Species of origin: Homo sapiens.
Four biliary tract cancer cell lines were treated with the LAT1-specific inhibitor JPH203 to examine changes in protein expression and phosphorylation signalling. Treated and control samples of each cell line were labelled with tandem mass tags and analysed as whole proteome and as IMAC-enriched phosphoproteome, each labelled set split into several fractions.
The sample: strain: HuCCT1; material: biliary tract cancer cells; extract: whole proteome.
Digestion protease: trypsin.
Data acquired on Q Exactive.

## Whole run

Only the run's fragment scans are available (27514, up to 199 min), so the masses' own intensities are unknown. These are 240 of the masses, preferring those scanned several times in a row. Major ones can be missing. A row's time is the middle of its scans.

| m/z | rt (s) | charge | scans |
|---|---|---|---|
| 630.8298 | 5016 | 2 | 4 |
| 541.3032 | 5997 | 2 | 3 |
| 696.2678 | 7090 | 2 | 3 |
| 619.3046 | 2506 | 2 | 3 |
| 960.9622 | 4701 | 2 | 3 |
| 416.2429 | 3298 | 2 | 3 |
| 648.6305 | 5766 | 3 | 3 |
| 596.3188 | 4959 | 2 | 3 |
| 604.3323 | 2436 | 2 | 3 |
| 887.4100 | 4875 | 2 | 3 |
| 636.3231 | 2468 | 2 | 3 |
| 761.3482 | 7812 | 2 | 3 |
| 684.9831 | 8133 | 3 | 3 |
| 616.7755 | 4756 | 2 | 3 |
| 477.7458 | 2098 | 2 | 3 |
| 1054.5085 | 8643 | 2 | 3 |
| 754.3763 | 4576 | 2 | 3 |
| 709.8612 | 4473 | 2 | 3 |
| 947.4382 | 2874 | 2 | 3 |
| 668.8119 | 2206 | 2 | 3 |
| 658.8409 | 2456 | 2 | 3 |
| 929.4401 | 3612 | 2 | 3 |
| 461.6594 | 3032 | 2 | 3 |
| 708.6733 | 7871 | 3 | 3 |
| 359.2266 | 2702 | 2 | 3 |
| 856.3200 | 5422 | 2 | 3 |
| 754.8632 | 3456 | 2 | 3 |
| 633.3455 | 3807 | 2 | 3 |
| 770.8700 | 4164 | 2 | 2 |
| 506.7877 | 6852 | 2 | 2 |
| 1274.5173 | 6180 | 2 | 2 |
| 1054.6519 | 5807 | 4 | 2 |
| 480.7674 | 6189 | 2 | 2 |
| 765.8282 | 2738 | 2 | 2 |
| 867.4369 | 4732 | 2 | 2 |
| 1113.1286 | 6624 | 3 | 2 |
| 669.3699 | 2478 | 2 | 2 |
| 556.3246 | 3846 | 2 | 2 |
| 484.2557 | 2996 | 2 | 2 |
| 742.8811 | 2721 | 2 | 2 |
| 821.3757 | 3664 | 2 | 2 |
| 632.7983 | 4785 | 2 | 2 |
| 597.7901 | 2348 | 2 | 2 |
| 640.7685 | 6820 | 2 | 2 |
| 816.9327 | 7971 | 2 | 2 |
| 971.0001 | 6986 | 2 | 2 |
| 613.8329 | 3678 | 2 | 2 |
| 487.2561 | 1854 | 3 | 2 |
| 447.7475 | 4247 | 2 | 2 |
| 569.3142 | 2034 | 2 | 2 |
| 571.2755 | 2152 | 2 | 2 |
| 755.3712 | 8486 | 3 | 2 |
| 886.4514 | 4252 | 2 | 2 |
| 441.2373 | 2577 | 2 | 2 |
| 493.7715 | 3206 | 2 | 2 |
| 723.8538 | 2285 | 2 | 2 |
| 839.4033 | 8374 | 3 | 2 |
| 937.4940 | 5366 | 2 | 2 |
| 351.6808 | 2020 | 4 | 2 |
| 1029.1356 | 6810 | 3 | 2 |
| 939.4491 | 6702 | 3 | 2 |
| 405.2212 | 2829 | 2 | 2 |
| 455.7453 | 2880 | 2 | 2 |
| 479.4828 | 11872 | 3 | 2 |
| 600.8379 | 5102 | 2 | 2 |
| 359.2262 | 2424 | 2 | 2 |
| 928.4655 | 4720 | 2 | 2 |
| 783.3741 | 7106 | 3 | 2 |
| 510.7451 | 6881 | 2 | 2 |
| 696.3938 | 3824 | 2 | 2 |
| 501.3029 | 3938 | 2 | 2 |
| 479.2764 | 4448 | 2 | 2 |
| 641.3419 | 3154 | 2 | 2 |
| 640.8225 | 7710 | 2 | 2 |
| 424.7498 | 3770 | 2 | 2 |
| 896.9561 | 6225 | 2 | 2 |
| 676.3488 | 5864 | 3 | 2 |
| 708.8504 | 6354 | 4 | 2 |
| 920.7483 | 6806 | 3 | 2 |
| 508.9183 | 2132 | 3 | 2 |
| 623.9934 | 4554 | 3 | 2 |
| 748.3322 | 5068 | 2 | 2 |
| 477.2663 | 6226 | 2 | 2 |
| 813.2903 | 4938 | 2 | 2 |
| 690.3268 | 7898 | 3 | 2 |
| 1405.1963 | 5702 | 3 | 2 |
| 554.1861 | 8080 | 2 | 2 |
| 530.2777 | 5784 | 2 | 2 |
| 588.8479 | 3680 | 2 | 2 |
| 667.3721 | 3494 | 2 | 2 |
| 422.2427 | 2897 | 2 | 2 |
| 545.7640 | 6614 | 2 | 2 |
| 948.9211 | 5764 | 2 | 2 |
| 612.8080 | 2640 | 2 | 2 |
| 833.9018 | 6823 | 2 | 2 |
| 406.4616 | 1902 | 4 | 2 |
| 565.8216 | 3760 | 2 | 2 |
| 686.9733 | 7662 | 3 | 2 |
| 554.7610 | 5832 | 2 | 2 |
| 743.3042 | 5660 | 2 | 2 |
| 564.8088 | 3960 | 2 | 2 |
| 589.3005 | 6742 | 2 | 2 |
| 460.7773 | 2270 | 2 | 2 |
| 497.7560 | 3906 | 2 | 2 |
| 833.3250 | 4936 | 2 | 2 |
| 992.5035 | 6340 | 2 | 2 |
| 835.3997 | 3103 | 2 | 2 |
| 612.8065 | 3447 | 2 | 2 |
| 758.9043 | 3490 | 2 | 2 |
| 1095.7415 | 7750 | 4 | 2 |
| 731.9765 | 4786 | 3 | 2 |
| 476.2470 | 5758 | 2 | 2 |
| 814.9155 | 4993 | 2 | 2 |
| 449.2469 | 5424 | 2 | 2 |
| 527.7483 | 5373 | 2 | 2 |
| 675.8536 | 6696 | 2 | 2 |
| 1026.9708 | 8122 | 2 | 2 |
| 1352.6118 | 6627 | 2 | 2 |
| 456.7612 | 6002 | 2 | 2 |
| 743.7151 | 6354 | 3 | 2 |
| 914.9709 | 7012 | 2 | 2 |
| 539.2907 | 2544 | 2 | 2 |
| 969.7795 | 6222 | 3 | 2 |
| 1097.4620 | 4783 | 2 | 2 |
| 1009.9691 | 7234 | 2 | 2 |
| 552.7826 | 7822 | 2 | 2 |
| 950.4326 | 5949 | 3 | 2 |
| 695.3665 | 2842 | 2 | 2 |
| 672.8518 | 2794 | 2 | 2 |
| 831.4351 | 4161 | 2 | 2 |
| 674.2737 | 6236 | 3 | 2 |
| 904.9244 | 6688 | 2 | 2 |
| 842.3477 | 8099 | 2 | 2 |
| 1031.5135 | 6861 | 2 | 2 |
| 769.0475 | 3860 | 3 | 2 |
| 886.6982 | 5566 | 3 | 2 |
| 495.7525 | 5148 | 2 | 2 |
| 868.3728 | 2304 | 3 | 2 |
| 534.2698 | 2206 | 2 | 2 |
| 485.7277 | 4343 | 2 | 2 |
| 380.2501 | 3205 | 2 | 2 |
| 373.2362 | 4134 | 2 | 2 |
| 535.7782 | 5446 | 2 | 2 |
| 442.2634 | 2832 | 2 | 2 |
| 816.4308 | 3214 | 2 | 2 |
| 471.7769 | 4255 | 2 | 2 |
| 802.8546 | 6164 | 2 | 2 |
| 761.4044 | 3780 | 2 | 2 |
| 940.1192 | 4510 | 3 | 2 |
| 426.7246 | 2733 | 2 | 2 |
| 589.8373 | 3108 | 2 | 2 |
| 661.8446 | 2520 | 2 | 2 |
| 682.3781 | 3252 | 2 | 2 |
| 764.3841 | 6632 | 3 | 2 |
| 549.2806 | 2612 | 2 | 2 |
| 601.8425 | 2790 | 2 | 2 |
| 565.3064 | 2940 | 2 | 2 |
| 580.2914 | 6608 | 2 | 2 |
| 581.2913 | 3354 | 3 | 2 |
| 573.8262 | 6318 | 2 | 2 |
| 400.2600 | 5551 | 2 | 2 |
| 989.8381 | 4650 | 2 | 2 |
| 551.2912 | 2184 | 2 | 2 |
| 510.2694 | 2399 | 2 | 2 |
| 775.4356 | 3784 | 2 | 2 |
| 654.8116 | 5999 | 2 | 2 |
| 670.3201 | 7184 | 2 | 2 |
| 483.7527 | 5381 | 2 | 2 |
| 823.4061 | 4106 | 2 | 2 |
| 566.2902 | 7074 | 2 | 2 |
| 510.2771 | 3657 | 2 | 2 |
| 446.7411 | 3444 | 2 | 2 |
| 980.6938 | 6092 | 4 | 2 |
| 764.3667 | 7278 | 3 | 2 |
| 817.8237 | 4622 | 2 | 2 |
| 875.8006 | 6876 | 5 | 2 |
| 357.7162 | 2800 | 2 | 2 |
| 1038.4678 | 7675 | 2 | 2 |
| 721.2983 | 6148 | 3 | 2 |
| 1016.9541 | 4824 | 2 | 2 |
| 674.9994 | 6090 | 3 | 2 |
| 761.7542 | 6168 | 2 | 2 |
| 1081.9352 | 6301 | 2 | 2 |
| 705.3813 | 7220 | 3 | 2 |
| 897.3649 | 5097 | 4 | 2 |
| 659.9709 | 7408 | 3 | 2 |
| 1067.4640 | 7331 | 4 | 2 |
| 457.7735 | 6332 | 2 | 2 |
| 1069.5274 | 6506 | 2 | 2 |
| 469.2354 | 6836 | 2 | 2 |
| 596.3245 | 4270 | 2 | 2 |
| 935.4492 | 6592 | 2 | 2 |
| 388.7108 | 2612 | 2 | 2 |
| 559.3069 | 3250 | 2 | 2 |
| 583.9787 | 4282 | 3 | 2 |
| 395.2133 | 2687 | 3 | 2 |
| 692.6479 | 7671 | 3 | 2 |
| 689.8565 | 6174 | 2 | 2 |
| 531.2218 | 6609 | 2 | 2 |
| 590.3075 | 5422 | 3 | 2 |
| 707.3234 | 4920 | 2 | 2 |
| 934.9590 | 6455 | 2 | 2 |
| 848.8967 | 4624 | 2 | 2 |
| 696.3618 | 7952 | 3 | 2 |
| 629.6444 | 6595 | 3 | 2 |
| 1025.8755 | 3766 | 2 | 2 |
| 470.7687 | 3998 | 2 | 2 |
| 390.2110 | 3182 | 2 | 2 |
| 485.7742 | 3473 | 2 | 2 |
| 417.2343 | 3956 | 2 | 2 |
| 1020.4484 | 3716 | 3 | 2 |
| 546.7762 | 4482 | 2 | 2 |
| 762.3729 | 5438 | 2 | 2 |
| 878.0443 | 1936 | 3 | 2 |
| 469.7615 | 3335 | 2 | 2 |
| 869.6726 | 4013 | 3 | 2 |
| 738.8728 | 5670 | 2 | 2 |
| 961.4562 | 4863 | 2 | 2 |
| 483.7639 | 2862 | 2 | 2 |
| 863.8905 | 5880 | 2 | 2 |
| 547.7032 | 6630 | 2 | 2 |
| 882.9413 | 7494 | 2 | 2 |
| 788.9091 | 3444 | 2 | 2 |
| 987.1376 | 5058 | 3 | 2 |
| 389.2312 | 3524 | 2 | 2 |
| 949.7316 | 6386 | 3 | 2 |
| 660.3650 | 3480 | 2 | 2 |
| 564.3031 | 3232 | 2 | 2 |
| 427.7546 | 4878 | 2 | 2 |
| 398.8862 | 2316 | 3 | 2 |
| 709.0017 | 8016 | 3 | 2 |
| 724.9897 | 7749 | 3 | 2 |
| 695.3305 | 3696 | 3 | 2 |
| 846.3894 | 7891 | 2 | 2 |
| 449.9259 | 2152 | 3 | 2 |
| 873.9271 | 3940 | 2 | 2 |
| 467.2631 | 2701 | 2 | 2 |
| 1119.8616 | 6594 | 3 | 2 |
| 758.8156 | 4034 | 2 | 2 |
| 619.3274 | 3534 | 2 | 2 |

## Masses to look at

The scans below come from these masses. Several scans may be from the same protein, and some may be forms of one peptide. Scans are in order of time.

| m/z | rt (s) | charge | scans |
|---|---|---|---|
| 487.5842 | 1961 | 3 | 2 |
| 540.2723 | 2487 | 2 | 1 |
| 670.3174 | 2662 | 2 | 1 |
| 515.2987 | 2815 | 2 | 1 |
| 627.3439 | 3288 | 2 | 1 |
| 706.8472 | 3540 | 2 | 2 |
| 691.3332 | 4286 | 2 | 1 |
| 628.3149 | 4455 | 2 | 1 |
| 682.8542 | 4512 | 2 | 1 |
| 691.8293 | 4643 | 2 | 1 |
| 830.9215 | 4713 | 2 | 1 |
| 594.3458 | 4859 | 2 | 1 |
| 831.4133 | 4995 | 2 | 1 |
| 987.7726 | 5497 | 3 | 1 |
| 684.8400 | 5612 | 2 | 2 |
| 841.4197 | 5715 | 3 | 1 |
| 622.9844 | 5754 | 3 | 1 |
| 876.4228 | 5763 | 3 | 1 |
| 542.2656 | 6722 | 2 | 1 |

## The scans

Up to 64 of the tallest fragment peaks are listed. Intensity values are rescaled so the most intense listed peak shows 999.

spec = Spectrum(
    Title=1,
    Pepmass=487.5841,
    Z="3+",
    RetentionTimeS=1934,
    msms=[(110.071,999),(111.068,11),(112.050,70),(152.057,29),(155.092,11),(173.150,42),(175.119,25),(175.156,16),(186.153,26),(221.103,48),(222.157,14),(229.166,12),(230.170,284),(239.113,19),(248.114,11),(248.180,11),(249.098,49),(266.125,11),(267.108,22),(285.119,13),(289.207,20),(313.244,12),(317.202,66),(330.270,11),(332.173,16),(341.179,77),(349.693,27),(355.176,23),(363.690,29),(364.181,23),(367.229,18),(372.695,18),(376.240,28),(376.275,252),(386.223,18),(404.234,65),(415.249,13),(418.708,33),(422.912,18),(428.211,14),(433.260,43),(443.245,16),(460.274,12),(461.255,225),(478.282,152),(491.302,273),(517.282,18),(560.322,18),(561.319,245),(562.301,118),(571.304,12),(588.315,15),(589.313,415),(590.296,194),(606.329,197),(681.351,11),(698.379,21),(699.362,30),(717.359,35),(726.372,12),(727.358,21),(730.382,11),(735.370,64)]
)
Peak identities: 376.275 y1 +K(tmt), 491.302 y2 +D, 606.329 y3 +N(deam), 735.370 y4 +Q(deam), 317.202 b1 +(tmt)-S, 404.234 b2 +S, 461.255 b3 +G, 589.313 b4 +Q, 726.372 b5 +H, 363.690 b5 2+, 428.211 b6 2+ +Q(deam), 588.315 y3-H2O, 717.359 y4-H2O, 386.223 b2-H2O, 443.245 b3-H2O, 571.304 b4-H2O, 355.176 b5-NH3 2+, 289.207 a1, 376.240 a2, 433.260 a3, 561.319 a4, 698.379 a5, 239.113 internal HQ(deam)-CO, 266.125 internal QH, 267.108 internal HQ(deam), 110.071 Imm-H, 230.170 tag ion
Proposed peptide: (tmt)-SSGQHQ(deam)N(deam)DK(tmt)
Match confidence: 99%

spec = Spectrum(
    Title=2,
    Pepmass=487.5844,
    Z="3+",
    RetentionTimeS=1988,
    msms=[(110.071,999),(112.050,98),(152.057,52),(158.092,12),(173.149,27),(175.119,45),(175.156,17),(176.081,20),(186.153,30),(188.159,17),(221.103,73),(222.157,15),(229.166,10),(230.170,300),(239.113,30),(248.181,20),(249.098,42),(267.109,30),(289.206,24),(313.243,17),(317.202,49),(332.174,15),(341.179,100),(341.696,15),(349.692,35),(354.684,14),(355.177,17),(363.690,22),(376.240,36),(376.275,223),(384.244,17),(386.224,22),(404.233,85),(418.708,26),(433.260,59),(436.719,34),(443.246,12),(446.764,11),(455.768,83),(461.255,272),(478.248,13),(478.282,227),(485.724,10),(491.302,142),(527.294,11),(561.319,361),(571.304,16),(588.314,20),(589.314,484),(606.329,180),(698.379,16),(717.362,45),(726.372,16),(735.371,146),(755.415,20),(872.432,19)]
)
Same precursor as scan 1. Shared peaks include scan 1's b3, b4, b5, b5 2+, y1, y2, y3 and y4.
Peak identities: 376.275 y1 +K(tmt), 491.302 y2 +D, 606.329 y3 +N(deam), 735.371 y4 +Q(deam), 872.432 y5 +H, 436.719 y5 2+, 317.202 b1 +(tmt)-S, 404.233 b2 +S, 461.255 b3 +G, 589.314 b4 +Q, 726.372 b5 +H, 363.690 b5 2+, 485.724 b7 2+ +Q(deam)N(deam), 588.314 y3-H2O, 717.362 y4-H2O, 386.224 b2-H2O, 443.246 b3-H2O, 571.304 b4-H2O, 354.684 b5-H2O 2+, 355.177 b5-NH3 2+, 289.206 a1, 376.240 a2, 433.260 a3, 561.319 a4, 698.379 a5, 239.113 internal HQ(deam)-CO, 267.109 internal HQ(deam), 110.071 Imm-H, 230.170 tag ion
Proposed peptide: (tmt)-SSGQHQ(deam)N(deam)DK(tmt)
Match confidence: 99%

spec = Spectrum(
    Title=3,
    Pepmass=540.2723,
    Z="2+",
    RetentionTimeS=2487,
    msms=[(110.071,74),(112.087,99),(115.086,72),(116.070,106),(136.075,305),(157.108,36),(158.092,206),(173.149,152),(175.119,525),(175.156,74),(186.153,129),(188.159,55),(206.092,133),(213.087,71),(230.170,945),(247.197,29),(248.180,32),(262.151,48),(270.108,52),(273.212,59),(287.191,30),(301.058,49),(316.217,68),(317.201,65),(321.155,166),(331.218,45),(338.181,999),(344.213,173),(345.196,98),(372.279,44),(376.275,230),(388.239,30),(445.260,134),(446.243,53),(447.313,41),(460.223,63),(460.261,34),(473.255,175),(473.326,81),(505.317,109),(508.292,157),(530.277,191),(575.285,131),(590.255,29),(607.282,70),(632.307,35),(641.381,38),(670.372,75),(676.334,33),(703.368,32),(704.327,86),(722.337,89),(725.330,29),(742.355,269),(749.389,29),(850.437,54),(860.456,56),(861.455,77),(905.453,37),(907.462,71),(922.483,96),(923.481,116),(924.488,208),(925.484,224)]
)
Peak identities: 175.119 y1 +R, 338.181 y2 +Y, 607.282 y5 +GPD, 344.213 b1 +(tmt)-N, 473.255 b2 +E, 530.277 b3 +G, 742.355 b5 +PD, 157.108 y1-H2O, 158.092 y1-NH3, 321.155 y2-NH3, 590.255 y5-NH3, 725.330 b5-NH3, 316.217 a1, 445.260 a2, 213.087 internal PD, 270.108 internal GPD, 112.087 Imm-R-NH3, 136.075 Imm-Y, 230.170 tag ion
Proposed peptide: (tmt)-NEGPDYR
Match confidence: 65%

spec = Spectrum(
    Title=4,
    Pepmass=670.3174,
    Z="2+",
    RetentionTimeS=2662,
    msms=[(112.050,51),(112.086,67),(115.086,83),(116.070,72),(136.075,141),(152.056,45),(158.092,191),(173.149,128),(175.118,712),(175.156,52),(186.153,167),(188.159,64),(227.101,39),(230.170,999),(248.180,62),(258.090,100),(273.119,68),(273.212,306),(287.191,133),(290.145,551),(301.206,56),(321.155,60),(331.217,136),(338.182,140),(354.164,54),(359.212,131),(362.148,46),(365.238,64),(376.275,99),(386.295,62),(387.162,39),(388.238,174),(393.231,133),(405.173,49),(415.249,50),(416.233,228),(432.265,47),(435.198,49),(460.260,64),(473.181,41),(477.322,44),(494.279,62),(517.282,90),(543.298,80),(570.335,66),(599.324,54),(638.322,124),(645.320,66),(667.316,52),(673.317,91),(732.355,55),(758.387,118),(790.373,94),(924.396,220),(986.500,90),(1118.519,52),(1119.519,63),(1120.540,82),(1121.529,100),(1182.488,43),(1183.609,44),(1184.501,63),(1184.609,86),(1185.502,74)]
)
Peak identities: 175.118 y1 +R, 338.182 y2 +Y, 667.316 y5 +SQN, 924.396 y7 +PC(cam), 287.191 b1 +(tmt)-G, 416.233 b2 +Q(deam), 673.317 b4 +PC(cam), 158.092 y1-NH3, 321.155 y2-NH3, 435.198 y3-NH3, 405.173 y6-H2O 2+, 388.238 a2, 645.320 a4, 473.181 internal PC(cam)SQ, 112.086 Imm-R-NH3, 136.075 Imm-Y, 230.170 tag ion
Proposed peptide: (tmt)-GQ(deam)PC(cam)SQNYR
Match confidence: 99%

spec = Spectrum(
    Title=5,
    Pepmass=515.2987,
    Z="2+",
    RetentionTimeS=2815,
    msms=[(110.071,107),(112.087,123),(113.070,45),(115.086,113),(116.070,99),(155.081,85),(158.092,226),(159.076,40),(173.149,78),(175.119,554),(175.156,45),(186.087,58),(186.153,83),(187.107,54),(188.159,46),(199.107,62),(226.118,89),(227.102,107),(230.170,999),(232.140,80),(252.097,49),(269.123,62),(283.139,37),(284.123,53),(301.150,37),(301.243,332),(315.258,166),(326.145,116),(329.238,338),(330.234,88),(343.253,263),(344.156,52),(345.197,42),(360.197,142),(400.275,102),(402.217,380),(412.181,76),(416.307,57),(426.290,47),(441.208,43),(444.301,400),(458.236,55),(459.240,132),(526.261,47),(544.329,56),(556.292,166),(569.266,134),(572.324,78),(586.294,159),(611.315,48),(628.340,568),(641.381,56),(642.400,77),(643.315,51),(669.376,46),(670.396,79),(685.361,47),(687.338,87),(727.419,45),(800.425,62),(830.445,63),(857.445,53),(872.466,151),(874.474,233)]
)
Peak identities: 175.119 y1 +R, 360.197 y3 +GQ, 586.294 y5 +PQ(deam), 687.338 y6 +T, 343.253 b1 +(tmt)-L, 444.301 b2 +T, 670.396 b4 +PQ(deam), 727.419 b5 +G, 158.092 y1-NH3, 569.266 y5-NH3, 426.290 b2-H2O, 315.258 a1, 416.307 a2, 642.400 a4, 284.123 internal PQ(deam)G, 412.181 internal PQ(deam)GQ, 112.087 Imm-R-NH3, 230.170 tag ion
Proposed peptide: (tmt)-LTPQ(deam)GQR
Match confidence: 95%

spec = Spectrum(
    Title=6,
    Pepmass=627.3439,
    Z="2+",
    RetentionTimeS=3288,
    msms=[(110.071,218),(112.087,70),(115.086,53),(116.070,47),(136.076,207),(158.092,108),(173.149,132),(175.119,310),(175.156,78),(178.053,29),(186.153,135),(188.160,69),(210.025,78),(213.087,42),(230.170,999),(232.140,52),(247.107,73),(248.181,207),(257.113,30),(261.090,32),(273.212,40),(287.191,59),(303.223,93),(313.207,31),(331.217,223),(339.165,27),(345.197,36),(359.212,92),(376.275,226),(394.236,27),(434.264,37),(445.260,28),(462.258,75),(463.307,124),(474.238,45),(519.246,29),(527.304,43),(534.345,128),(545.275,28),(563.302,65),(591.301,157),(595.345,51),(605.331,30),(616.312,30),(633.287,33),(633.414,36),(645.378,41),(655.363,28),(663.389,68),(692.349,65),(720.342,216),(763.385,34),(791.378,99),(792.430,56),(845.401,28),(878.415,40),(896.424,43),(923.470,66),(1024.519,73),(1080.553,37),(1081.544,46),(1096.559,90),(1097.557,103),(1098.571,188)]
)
Peak identities: 376.275 y1 +K(tmt), 463.307 y2 +S, 534.345 y3 +A, 663.389 y4 +E, 792.430 y5 +E, 923.470 y6 +M, 331.217 b1 +(tmt)-T, 462.258 b2 +M, 591.301 b3 +E, 720.342 b4 +E, 791.378 b5 +A, 878.415 b6 +S, 645.378 y4-H2O, 303.223 a1, 434.264 a2, 563.302 a3, 692.349 a4, 763.385 a5, 230.170 tag ion
Proposed peptide: (tmt)-TMEEASK(tmt)
Match confidence: 99%

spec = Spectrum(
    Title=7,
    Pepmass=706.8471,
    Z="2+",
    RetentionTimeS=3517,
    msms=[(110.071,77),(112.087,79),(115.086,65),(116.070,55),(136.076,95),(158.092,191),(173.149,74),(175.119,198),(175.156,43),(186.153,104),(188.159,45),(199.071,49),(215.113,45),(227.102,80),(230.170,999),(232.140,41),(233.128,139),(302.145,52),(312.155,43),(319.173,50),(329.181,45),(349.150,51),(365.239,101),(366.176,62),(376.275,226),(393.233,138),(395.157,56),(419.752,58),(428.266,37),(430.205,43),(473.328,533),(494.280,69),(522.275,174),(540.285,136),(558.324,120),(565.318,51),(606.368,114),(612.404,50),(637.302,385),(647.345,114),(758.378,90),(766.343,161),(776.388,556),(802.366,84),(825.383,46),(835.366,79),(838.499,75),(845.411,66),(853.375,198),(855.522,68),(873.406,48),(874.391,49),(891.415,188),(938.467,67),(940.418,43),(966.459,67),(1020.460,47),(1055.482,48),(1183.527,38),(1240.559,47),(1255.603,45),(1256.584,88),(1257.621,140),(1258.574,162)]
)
Peak identities: 175.119 y1 +R, 647.345 y5, 776.388 y6 +Q(deam), 891.415 y7 +D, 1020.460 y8 +Q(deam), 393.233 b1 +(tmt)-Y, 522.275 b2 +Q(deam), 637.302 b3 +D, 766.343 b4 +Q(deam), 158.092 y1-NH3, 758.378 y6-H2O, 873.406 y7-H2O, 874.391 y7-NH3, 365.239 a1, 494.280 a2, 112.087 Imm-R-NH3, 136.076 Imm-Y, 230.170 tag ion
Proposed peptide: (tmt)-YQ(deam)DQ(deam)DFLPR
Match confidence: 99%

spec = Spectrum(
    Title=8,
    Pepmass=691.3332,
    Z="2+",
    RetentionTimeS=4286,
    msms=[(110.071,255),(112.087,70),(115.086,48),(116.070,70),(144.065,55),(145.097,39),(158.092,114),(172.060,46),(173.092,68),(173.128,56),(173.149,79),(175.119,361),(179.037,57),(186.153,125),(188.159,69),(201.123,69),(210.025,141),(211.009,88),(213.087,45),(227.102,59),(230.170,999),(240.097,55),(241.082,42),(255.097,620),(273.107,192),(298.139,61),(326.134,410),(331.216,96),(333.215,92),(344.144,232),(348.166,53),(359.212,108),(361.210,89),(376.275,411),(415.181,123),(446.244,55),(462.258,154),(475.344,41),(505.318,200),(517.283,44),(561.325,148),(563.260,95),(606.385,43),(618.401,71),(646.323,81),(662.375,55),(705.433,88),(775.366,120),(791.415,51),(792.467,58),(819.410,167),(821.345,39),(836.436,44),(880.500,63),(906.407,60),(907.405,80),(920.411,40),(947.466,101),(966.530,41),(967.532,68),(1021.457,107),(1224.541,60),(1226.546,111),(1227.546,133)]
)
Peak identities: 175.119 y1 +R, 563.260 y4 +QME, 821.345 y6 +EE, 920.411 y7 +V, 1021.457 y8 +T, 361.210 b1 +(tmt)-M, 462.258 b2 +T, 561.325 b3 +V, 819.410 b5 +EE, 947.466 b6 +Q, 158.092 y1-NH3, 333.215 a1, 791.415 a5, 112.087 Imm-R-NH3, 230.170 tag ion
Proposed peptide: (tmt)-MTVEEQMER
Match confidence: 99%

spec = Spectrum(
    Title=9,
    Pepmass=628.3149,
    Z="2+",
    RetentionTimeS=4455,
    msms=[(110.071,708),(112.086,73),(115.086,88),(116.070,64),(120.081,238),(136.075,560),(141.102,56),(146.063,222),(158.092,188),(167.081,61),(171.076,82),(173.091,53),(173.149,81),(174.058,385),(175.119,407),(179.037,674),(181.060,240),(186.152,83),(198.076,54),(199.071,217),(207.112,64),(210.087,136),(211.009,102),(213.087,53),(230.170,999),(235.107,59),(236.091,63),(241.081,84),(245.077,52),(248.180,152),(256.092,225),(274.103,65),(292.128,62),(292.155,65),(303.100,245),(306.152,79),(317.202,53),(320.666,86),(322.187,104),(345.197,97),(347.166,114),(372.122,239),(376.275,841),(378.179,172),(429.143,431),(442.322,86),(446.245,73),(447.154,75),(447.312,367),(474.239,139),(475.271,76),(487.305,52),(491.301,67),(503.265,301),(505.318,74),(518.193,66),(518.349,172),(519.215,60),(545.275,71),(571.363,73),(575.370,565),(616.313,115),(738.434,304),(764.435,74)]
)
Peak identities: 376.275 y1 +K(tmt), 447.312 y2 +A, 518.349 y3 +A, 575.370 y4 +G, 738.434 y5 +Y, 174.058 b1 +(ac)-M, 303.100 b2 +E, 447.154 b4 +SG, 518.193 b5 +A, 372.122 b3-H2O, 429.143 b4-H2O, 146.063 a1, 256.092 internal ESG-H2O, 274.103 internal ESG, 292.128 internal GAY, 136.075 Imm-Y, 230.170 tag ion
Proposed peptide: (ac)-MESGAYGAAK(tmt)
Match confidence: 99%

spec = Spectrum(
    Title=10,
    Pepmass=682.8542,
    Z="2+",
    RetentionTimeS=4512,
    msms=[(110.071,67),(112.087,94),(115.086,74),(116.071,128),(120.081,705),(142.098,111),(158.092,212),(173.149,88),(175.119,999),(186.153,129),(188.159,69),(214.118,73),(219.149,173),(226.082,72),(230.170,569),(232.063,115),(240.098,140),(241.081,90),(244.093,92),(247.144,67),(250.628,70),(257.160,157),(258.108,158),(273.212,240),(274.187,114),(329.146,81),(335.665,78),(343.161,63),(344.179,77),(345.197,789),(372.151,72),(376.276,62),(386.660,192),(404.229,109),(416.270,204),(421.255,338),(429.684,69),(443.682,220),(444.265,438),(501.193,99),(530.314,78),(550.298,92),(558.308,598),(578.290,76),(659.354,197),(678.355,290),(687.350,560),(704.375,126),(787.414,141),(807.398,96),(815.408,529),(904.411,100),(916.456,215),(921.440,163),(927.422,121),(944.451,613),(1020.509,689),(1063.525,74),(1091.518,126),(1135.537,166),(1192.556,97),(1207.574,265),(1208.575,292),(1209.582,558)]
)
Peak identities: 175.119 y1 +R, 274.187 y2 +V, 421.255 y3 +F, 550.298 y4 +E, 678.355 y5 +Q, 807.398 y6 +Q(deam), 921.440 y7 +N, 1020.509 y8 +V, 345.197 b1 +(tmt)-D, 444.265 b2 +V, 558.308 b3 +N, 687.350 b4 +Q(deam), 815.408 b5 +Q, 944.451 b6 +E, 1091.518 b7 +F, 158.092 y1-NH3, 257.160 y2-NH3, 404.229 y3-NH3, 904.411 y7-NH3, 927.422 b6-NH3, 416.270 a2, 530.314 a3, 659.354 a4, 787.414 a5, 916.456 a6, 1063.525 a7, 214.118 internal VN, 219.149 internal FV-CO, 244.093 internal NQ(deam), 247.144 internal FV, 258.108 internal Q(deam)Q, 343.161 internal VNQ(deam), 372.151 internal NQ(deam)Q, 501.193 internal NQ(deam)QE, 112.087 Imm-R-NH3, 120.081 Imm-F, 230.170 tag ion
Proposed peptide: (tmt)-DVNQ(deam)QEFVR
Match confidence: 99%

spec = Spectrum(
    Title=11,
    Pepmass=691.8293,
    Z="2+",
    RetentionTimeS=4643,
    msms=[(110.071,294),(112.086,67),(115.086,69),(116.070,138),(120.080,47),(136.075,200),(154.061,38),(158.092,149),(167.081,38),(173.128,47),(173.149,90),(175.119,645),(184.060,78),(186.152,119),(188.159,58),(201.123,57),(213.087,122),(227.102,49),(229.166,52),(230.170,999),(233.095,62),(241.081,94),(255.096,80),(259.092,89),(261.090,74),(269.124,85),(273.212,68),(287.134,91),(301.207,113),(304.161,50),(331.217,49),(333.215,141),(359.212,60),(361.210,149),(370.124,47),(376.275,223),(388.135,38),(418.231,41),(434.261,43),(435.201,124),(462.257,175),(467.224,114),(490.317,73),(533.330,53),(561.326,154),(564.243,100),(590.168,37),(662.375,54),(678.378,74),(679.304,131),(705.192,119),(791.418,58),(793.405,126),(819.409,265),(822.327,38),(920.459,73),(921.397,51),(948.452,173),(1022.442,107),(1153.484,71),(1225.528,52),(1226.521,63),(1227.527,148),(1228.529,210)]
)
Relative to scan 8, this peptide measures about 0.99 Da heavier. Recurring here: scan 8's b1, b2, b3, b5 and y1. Moved by the same mass: scan 8's b6 to 948.452, y4 to 564.243, y6 to 822.327, y7 to 921.397, y8 to 1022.442.
Peak identities: 175.119 y1 +R, 304.161 y2 +E, 435.201 y3 +M, 564.243 y4 +Q(deam), 822.327 y6 +EE, 921.397 y7 +V, 1022.442 y8 +T, 361.210 b1 +(tmt)-M, 462.257 b2 +T, 561.326 b3 +V, 819.409 b5 +EE, 948.452 b6 +Q(deam), 158.092 y1-NH3, 287.134 y2-NH3, 333.215 a1, 434.261 a2, 533.330 a3, 791.418 a5, 920.459 a6, 370.124 internal EEQ(deam)-H2O, 388.135 internal EEQ(deam), 112.086 Imm-R-NH3, 230.170 tag ion
Proposed peptide: (tmt)-MTVEEQ(deam)MER
Match confidence: 99%

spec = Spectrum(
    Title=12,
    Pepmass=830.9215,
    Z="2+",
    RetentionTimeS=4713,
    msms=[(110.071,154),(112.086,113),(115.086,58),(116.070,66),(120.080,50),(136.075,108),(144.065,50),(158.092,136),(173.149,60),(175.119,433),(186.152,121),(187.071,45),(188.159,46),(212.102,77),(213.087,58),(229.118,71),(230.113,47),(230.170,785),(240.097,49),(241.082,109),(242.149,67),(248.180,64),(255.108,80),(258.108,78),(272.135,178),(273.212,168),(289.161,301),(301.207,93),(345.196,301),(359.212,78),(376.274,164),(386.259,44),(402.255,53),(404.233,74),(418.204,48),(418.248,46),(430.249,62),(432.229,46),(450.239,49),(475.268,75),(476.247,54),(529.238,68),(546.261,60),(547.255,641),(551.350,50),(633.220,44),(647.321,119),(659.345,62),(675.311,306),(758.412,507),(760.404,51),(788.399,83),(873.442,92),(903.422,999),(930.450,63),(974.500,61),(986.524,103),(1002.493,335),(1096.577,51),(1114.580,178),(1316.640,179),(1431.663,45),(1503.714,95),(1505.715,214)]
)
Peak identities: 175.119 y1 +R, 289.161 y2 +N, 418.204 y3 +E, 546.261 y4 +Q, 659.345 y5 +I, 758.412 y6 +V, 873.442 y7 +D, 986.524 y8 +L, 1114.580 y9 +Q, 1316.640 y11 +SD, 345.196 b1 +(tmt)-D, 432.229 b2 +S, 547.255 b3 +D, 675.311 b4 +Q, 788.399 b5 +L, 903.422 b6 +D, 1002.493 b7 +V, 158.092 y1-NH3, 272.135 y2-NH3, 1096.577 y9-H2O, 404.233 a2, 647.321 a4, 760.404 a5, 974.500 a7, 229.118 internal LD, 230.113 internal QE-CO, 240.097 internal QE-H2O, 242.149 internal QL, 258.108 internal QE, 112.086 Imm-R-NH3, 230.170 tag ion
Proposed peptide: (tmt)-DSDQLDVIQENR
Match confidence: 99%

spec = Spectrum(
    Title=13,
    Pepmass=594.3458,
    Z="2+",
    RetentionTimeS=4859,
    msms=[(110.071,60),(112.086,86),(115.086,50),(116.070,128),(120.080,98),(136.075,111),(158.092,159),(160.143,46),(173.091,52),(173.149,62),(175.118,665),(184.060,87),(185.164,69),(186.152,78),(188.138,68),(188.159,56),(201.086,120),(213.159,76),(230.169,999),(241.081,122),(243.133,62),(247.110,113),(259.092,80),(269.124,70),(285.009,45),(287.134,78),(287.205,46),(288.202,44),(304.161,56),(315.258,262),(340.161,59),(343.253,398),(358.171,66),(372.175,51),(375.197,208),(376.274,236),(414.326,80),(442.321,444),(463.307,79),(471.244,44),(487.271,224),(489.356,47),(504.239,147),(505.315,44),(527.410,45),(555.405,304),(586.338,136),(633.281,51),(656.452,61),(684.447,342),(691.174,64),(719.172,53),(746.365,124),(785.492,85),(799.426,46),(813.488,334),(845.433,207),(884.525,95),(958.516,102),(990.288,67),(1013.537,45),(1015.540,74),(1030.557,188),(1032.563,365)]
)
Peak identities: 175.118 y1 +R, 304.161 y2 +E, 375.197 y3 +A, 504.239 y4 +E, 633.281 y5 +E, 746.365 y6 +I, 845.433 y7 +V, 343.253 b1 +(tmt)-L, 442.321 b2 +V, 555.405 b3 +I, 684.447 b4 +E, 813.488 b5 +E, 884.525 b6 +A, 158.092 y1-NH3, 287.134 y2-NH3, 358.171 y3-NH3, 315.258 a1, 414.326 a2, 527.410 a3, 656.452 a4, 785.492 a5, 173.091 internal EA-CO, 185.164 internal VI-CO, 201.086 internal EA, 213.159 internal VI, 241.081 internal EE-H2O, 243.133 internal IE, 259.092 internal EE, 372.175 internal IEE, 471.244 internal VIEE, 112.086 Imm-R-NH3, 230.169 tag ion
Proposed peptide: (tmt)-LVIEEAER
Match confidence: 99%

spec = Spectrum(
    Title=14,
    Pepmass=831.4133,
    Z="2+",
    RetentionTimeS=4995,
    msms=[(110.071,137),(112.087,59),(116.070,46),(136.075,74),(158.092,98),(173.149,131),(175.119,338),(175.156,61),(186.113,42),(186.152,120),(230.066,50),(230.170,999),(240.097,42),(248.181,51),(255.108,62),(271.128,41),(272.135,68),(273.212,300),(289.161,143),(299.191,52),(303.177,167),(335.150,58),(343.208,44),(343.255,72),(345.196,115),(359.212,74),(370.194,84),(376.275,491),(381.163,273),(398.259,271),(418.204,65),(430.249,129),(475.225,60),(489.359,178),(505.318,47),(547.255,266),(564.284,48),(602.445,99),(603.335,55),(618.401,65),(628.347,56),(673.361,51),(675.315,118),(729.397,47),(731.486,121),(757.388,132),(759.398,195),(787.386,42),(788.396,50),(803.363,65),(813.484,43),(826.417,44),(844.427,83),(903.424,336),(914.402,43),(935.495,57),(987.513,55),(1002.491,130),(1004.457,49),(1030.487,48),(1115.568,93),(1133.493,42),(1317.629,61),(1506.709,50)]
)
Relative to scan 12, the neutral mass is about 0.98 Da heavier. The peaks in common include that scan's b3, b4, b5, b6, b7, y1, y2 and y3. Shifted by that mass: that scan's y6 to 759.398, y8 to 987.513, y11 to 1317.629.
Peak identities: 175.119 y1 +R, 289.161 y2 +N, 418.204 y3 +E, 759.398 y6 +VIQ(deam), 987.513 y8 +LD, 1317.629 y11 +SDQ, 345.196 b1 +(tmt)-D, 547.255 b3 +SD, 675.315 b4 +Q, 788.396 b5 +L, 903.424 b6 +D, 1002.491 b7 +V, 1115.568 b8 +I, 158.092 y1-NH3, 272.135 y2-NH3, 112.087 Imm-R-NH3, 230.170 tag ion
Proposed peptide: (tmt)-DSDQLDVIQ(deam)ENR
Match confidence: 80%

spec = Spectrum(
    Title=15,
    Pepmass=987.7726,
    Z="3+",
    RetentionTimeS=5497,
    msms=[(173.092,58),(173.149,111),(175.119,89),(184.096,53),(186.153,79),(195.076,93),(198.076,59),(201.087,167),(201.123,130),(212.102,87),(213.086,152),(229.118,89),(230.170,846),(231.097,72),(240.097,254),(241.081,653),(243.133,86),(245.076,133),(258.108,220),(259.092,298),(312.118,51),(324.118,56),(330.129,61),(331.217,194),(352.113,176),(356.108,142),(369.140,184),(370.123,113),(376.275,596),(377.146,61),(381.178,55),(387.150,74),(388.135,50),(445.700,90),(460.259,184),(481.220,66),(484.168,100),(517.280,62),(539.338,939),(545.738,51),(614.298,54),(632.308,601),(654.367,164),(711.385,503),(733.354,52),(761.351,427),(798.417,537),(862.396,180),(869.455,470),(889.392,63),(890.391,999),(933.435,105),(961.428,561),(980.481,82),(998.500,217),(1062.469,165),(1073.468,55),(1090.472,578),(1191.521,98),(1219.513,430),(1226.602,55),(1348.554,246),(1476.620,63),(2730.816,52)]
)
Peak identities: 376.275 y1 +K(tmt), 539.338 y2 +Y, 654.367 y3 +D, 711.385 y4 +G, 798.417 y5 +S, 869.455 y6 +A, 998.500 y7 +E, 1226.602 y9 +N(deam)L, 331.217 b1 +(tmt)-T, 460.259 b2 +E, 517.280 b3 +G, 632.308 b4 +D, 761.351 b5 +E, 890.391 b6 +E, 961.428 b7 +A, 1090.472 b8 +E, 1219.513 b9 +E, 1348.554 b10 +E, 1476.620 b11 +Q, 980.481 y7-H2O, 862.396 y13-H2O 2+, 614.298 b4-H2O, 733.354 a5, 933.435 a7, 1062.469 a8, 1191.521 a9, 173.092 internal EA-CO, 201.087 internal EA, 201.123 internal N(deam)L-CO, 229.118 internal N(deam)L, 231.097 internal EE-CO, 240.097 internal EQ-H2O, 241.081 internal EE-H2O, 243.133 internal LE, 245.076 internal DE, 258.108 internal EQ, 259.092 internal EE, 312.118 internal EEA-H2O, 330.129 internal EEA, 369.140 internal EEQ-H2O, 370.123 internal EEE-H2O, 387.150 internal EEQ, 388.135 internal EEE, 230.170 tag ion
Proposed peptide: (tmt)-TEGDEEAEEEQEEN(deam)LEASGDYK(tmt) picked at isotope +1
Match confidence: 90%

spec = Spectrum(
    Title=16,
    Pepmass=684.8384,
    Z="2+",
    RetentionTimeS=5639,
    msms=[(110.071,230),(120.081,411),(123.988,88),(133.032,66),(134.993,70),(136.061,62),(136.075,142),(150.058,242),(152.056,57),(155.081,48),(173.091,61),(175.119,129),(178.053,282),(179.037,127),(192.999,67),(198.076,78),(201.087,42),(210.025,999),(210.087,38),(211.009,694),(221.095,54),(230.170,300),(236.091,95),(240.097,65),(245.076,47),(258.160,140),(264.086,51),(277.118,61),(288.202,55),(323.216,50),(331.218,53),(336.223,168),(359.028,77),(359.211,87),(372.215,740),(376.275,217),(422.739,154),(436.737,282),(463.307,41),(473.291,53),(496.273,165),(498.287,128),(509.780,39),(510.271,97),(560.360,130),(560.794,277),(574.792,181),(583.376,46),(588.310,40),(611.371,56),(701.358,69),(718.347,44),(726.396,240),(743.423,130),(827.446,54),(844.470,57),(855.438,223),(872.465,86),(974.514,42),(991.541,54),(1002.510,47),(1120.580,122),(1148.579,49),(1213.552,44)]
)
Peak identities: 150.058 y1 +M, 221.095 y2 +A, 359.211 b1 +(tmt)-Q(deam), 743.423 b4 +RID, 372.215 b4 2+, 872.465 b5 +E, 436.737 b5 2+, 510.271 b6 2+ +F, 1148.579 b7 +E, 574.792 b7 2+, 498.287 b2-NH3, 611.371 b3-NH3, 726.396 b4-NH3, 855.438 b5-NH3, 1002.510 b6-NH3, 331.218 a1, 844.470 a5, 1120.580 a7, 120.081 Imm-F, 230.170 tag ion
Proposed peptide: (tmt)-Q(deam)RIDEFEAM
Match confidence: 99%

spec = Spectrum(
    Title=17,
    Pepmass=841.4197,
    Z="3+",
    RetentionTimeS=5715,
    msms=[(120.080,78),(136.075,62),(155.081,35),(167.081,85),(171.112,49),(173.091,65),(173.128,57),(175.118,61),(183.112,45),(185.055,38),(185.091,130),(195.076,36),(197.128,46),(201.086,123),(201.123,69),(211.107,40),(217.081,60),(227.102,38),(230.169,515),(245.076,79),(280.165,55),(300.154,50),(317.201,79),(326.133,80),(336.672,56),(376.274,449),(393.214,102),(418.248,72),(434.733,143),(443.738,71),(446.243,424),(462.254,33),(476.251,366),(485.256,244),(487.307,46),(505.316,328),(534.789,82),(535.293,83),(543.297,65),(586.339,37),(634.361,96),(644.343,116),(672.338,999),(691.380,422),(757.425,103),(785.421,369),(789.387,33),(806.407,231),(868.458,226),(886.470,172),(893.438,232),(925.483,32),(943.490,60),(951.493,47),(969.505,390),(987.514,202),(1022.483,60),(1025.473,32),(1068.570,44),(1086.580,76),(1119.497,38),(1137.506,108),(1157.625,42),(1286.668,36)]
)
Peak identities: 376.274 y1 +K(tmt), 505.316 y2 +E, 634.361 y3 +E, 691.380 y4 +G, 806.407 y5 +N(deam), 893.438 y6 +S, 1022.483 y7 +E, 1137.506 y8 +D, 317.201 b1 +(tmt)-S, 446.243 b2 +E, 543.297 b3 +P, 672.338 b4 +E, 785.421 b5 +L, 886.470 b6 +T, 987.514 b7 +T, 1086.580 b8 +V, 1157.625 b9 +A, 1286.668 b10 +E, 487.307 y2-H2O, 789.387 y5-NH3, 1119.497 y8-H2O, 868.458 b6-H2O, 969.505 b7-H2O, 1068.570 b8-H2O, 418.248 a2, 644.343 a4, 757.425 a5, 171.112 internal VA, 173.091 internal AE-CO, 173.128 internal TV-CO, 183.112 internal TV-H2O, 201.086 internal AE, 201.123 internal TV, 217.081 internal ES, 227.102 internal EP, 245.076 internal DE, 300.154 internal VAE, 230.169 tag ion
Proposed peptide: (tmt)-SEPELTTVAEVDESN(deam)GEEK(tmt)
Match confidence: 99%

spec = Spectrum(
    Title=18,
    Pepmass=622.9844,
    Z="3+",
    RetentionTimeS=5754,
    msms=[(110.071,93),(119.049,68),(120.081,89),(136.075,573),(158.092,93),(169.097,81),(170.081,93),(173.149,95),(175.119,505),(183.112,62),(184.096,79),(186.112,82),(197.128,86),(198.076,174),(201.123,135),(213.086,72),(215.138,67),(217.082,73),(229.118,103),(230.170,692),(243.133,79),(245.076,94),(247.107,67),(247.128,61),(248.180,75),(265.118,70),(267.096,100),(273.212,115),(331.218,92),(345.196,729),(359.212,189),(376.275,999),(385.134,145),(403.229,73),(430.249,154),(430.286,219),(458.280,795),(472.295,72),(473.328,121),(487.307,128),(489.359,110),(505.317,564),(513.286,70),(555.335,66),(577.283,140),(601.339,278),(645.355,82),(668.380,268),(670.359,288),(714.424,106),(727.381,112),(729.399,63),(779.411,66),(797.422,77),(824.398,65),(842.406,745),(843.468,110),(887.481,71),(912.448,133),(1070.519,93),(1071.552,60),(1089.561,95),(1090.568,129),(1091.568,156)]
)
Peak identities: 376.275 y1 +K(tmt), 505.317 y2 +E, 668.380 y3 +Y, 797.422 y4 +E, 912.448 y5 +D, 345.196 b1 +(tmt)-D, 458.280 b2 +L, 555.335 b3 +P, 670.359 b4 +N(deam), 727.381 b5 +G, 842.406 b6 +D, 1070.519 b8 +ID, 487.307 y2-H2O, 779.411 y4-H2O, 824.398 b6-H2O, 430.286 a2, 201.123 internal DI-CO, 213.086 internal PN(deam), 217.082 internal DE-CO, 229.118 internal DI, 245.076 internal DE, 385.134 internal PN(deam)GD, 136.075 Imm-Y, 230.170 tag ion
Proposed peptide: (tmt)-DLPN(deam)GDIDEYEK(tmt)
Match confidence: 99%

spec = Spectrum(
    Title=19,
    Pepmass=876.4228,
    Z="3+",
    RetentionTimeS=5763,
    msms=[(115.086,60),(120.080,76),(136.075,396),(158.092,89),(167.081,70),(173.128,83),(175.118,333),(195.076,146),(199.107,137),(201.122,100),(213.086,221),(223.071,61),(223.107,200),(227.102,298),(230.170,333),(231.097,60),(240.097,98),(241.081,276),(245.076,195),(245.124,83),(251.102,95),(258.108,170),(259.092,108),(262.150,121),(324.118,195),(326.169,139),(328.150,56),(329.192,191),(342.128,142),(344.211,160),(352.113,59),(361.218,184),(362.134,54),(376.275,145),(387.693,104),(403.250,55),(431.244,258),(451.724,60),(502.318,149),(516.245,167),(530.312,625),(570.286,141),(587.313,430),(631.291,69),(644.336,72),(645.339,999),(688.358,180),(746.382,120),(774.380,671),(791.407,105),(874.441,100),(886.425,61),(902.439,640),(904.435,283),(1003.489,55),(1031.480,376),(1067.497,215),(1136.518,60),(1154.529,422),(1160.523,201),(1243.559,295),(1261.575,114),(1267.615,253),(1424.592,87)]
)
Peak identities: 175.118 y1 +R, 262.150 y2 +S, 361.218 y3 +V, 587.313 y5 +PE, 688.358 y6 +T, 904.435 y8 +ES, 1067.497 y9 +Y, 1154.529 y10 +S, 1267.615 y11 +I, 344.211 b1 +(tmt)-N, 431.244 b2 +S, 530.312 b3 +V, 645.339 b4 +D, 774.380 b5 +E, 902.439 b6 +Q, 1031.480 b7 +E, 1160.523 b8 +E, 1261.575 b9 +T, 158.092 y1-NH3, 245.124 y2-NH3, 570.286 y5-NH3, 886.425 y8-H2O, 1136.518 y10-H2O, 1243.559 b9-H2O, 403.250 a2, 502.318 a3, 746.382 a5, 874.441 a6, 1003.489 a7, 173.128 internal TV-CO, 199.107 internal TP, 201.122 internal TV, 213.086 internal ET-H2O, 223.107 internal SY-CO, 227.102 internal PE, 231.097 internal ET, 240.097 internal EQ-H2O, 241.081 internal EE-H2O, 245.076 internal DE, 251.102 internal SY, 258.108 internal EQ, 259.092 internal EE, 326.169 internal PEV, 328.150 internal TPE, 136.075 Imm-Y, 230.170 tag ion
Proposed peptide: (tmt)-NSVDEQEETVISYESTPEVSR
Match confidence: 99%

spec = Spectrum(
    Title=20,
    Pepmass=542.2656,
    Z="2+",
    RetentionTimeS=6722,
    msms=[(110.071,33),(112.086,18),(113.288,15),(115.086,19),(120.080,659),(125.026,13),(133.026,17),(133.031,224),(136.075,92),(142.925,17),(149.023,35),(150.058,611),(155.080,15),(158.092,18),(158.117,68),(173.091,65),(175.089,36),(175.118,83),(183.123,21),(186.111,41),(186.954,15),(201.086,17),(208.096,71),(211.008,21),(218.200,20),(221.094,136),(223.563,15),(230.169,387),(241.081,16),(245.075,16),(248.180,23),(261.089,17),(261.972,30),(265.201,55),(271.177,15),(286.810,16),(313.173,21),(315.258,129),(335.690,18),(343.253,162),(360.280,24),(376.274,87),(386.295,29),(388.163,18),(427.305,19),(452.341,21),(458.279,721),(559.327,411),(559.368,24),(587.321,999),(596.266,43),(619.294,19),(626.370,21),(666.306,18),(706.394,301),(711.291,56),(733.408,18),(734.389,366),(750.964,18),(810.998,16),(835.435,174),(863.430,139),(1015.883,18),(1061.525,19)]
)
Relative to scan 16, this peptide measures about 285.15 Da lighter. Recurring here: scan 16's y1 and y2. Moved by the same mass: that scan's b4 to 458.279 (b2 here), b5 to 587.321 (b3 here), b7 to 863.430 (b5 here).
Peak identities: 150.058 y1 +M, 221.094 y2 +A, 343.253 b1 +(tmt)-I, 458.279 b2 +D, 587.321 b3 +E, 734.389 b4 +F, 863.430 b5 +E, 315.258 a1, 559.327 a3, 706.394 a4, 835.435 a5, 173.091 internal EA-CO, 201.086 internal EA, 245.075 internal DE, 120.080 Imm-F, 230.169 tag ion
Proposed peptide: (tmt)-IDEFEAM
Match confidence: 98%

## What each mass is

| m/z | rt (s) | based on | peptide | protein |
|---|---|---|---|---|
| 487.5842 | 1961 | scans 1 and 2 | (tmt)-SSGQHQ(deam)N(deam)DK(tmt) | BSG |
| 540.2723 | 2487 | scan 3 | (tmt)-NEGPDYR (uncertain) | PLEKHA5, if the peptide is right |
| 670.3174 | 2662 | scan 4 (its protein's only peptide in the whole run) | (tmt)-GQ(deam)PC(cam)SQNYR | PPA2 (rests on one peptide) |
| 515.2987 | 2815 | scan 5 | (tmt)-LTPQ(deam)GQR | RPS19 |
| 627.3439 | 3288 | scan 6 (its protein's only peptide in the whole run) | (tmt)-TMEEASK(tmt) | NMT1 (rests on one peptide) |
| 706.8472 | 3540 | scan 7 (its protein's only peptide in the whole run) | (tmt)-YQ(deam)DQ(deam)DFLPR | CCDC15 (rests on one peptide) |
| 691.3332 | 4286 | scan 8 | (tmt)-MTVEEQMER | PLEKHA5 |
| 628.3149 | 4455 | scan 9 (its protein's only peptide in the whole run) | (ac)-MESGAYGAAK(tmt) | SYNGR2 (rests on one peptide) |
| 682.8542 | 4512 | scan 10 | (tmt)-DVNQ(deam)QEFVR | RPS19 |
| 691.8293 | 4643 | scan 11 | (tmt)-MTVEEQ(deam)MER | PLEKHA5 |
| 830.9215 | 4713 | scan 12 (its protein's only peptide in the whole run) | (tmt)-DSDQLDVIQENR | UBR4 (rests on one peptide) |
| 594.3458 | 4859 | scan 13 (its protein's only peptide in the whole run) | (tmt)-LVIEEAER | CCT4 (rests on one peptide) |
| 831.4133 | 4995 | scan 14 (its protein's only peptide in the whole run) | (tmt)-DSDQLDVIQ(deam)ENR (uncertain) | UBR4, if the peptide is right (rests on one peptide) |
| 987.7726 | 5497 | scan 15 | (tmt)-TEGDEEAEEEQEEN(deam)LEASGDYK(tmt) picked at isotope +1 | XRCC6 |
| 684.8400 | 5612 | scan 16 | (tmt)-Q(deam)RIDEFEAM | RDX |
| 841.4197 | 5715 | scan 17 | (tmt)-SEPELTTVAEVDESN(deam)GEEK(tmt) | PLEKHA5 |
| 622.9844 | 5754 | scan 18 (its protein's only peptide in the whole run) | (tmt)-DLPN(deam)GDIDEYEK(tmt) | DDX50 (rests on one peptide) |
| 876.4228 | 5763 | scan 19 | (tmt)-NSVDEQEETVISYESTPEVSR | PLEKHA5 |
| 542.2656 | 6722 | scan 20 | (tmt)-IDEFEAM | RDX |

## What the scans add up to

- Scans 5 and 10: 2 peptides of Small ribosomal subunit protein eS19 (RPS19, P39019). These scans cover residues 8-16 and 123-129 of its 145 residues.
- Scans 8, 11, 17 and 19: 3 peptides of Pleckstrin homology domain-containing family A member 5 (PLEKHA5, Q9HAU0). These scans cover residues 809-827, 900-908 and 1059-1079 of its 1116 residues. Scan 3 may belong here too.
- Scans 16 and 20: 2 peptides of Radixin (RDX, P35241). These scans cover residues 575-583 of its 583 residues.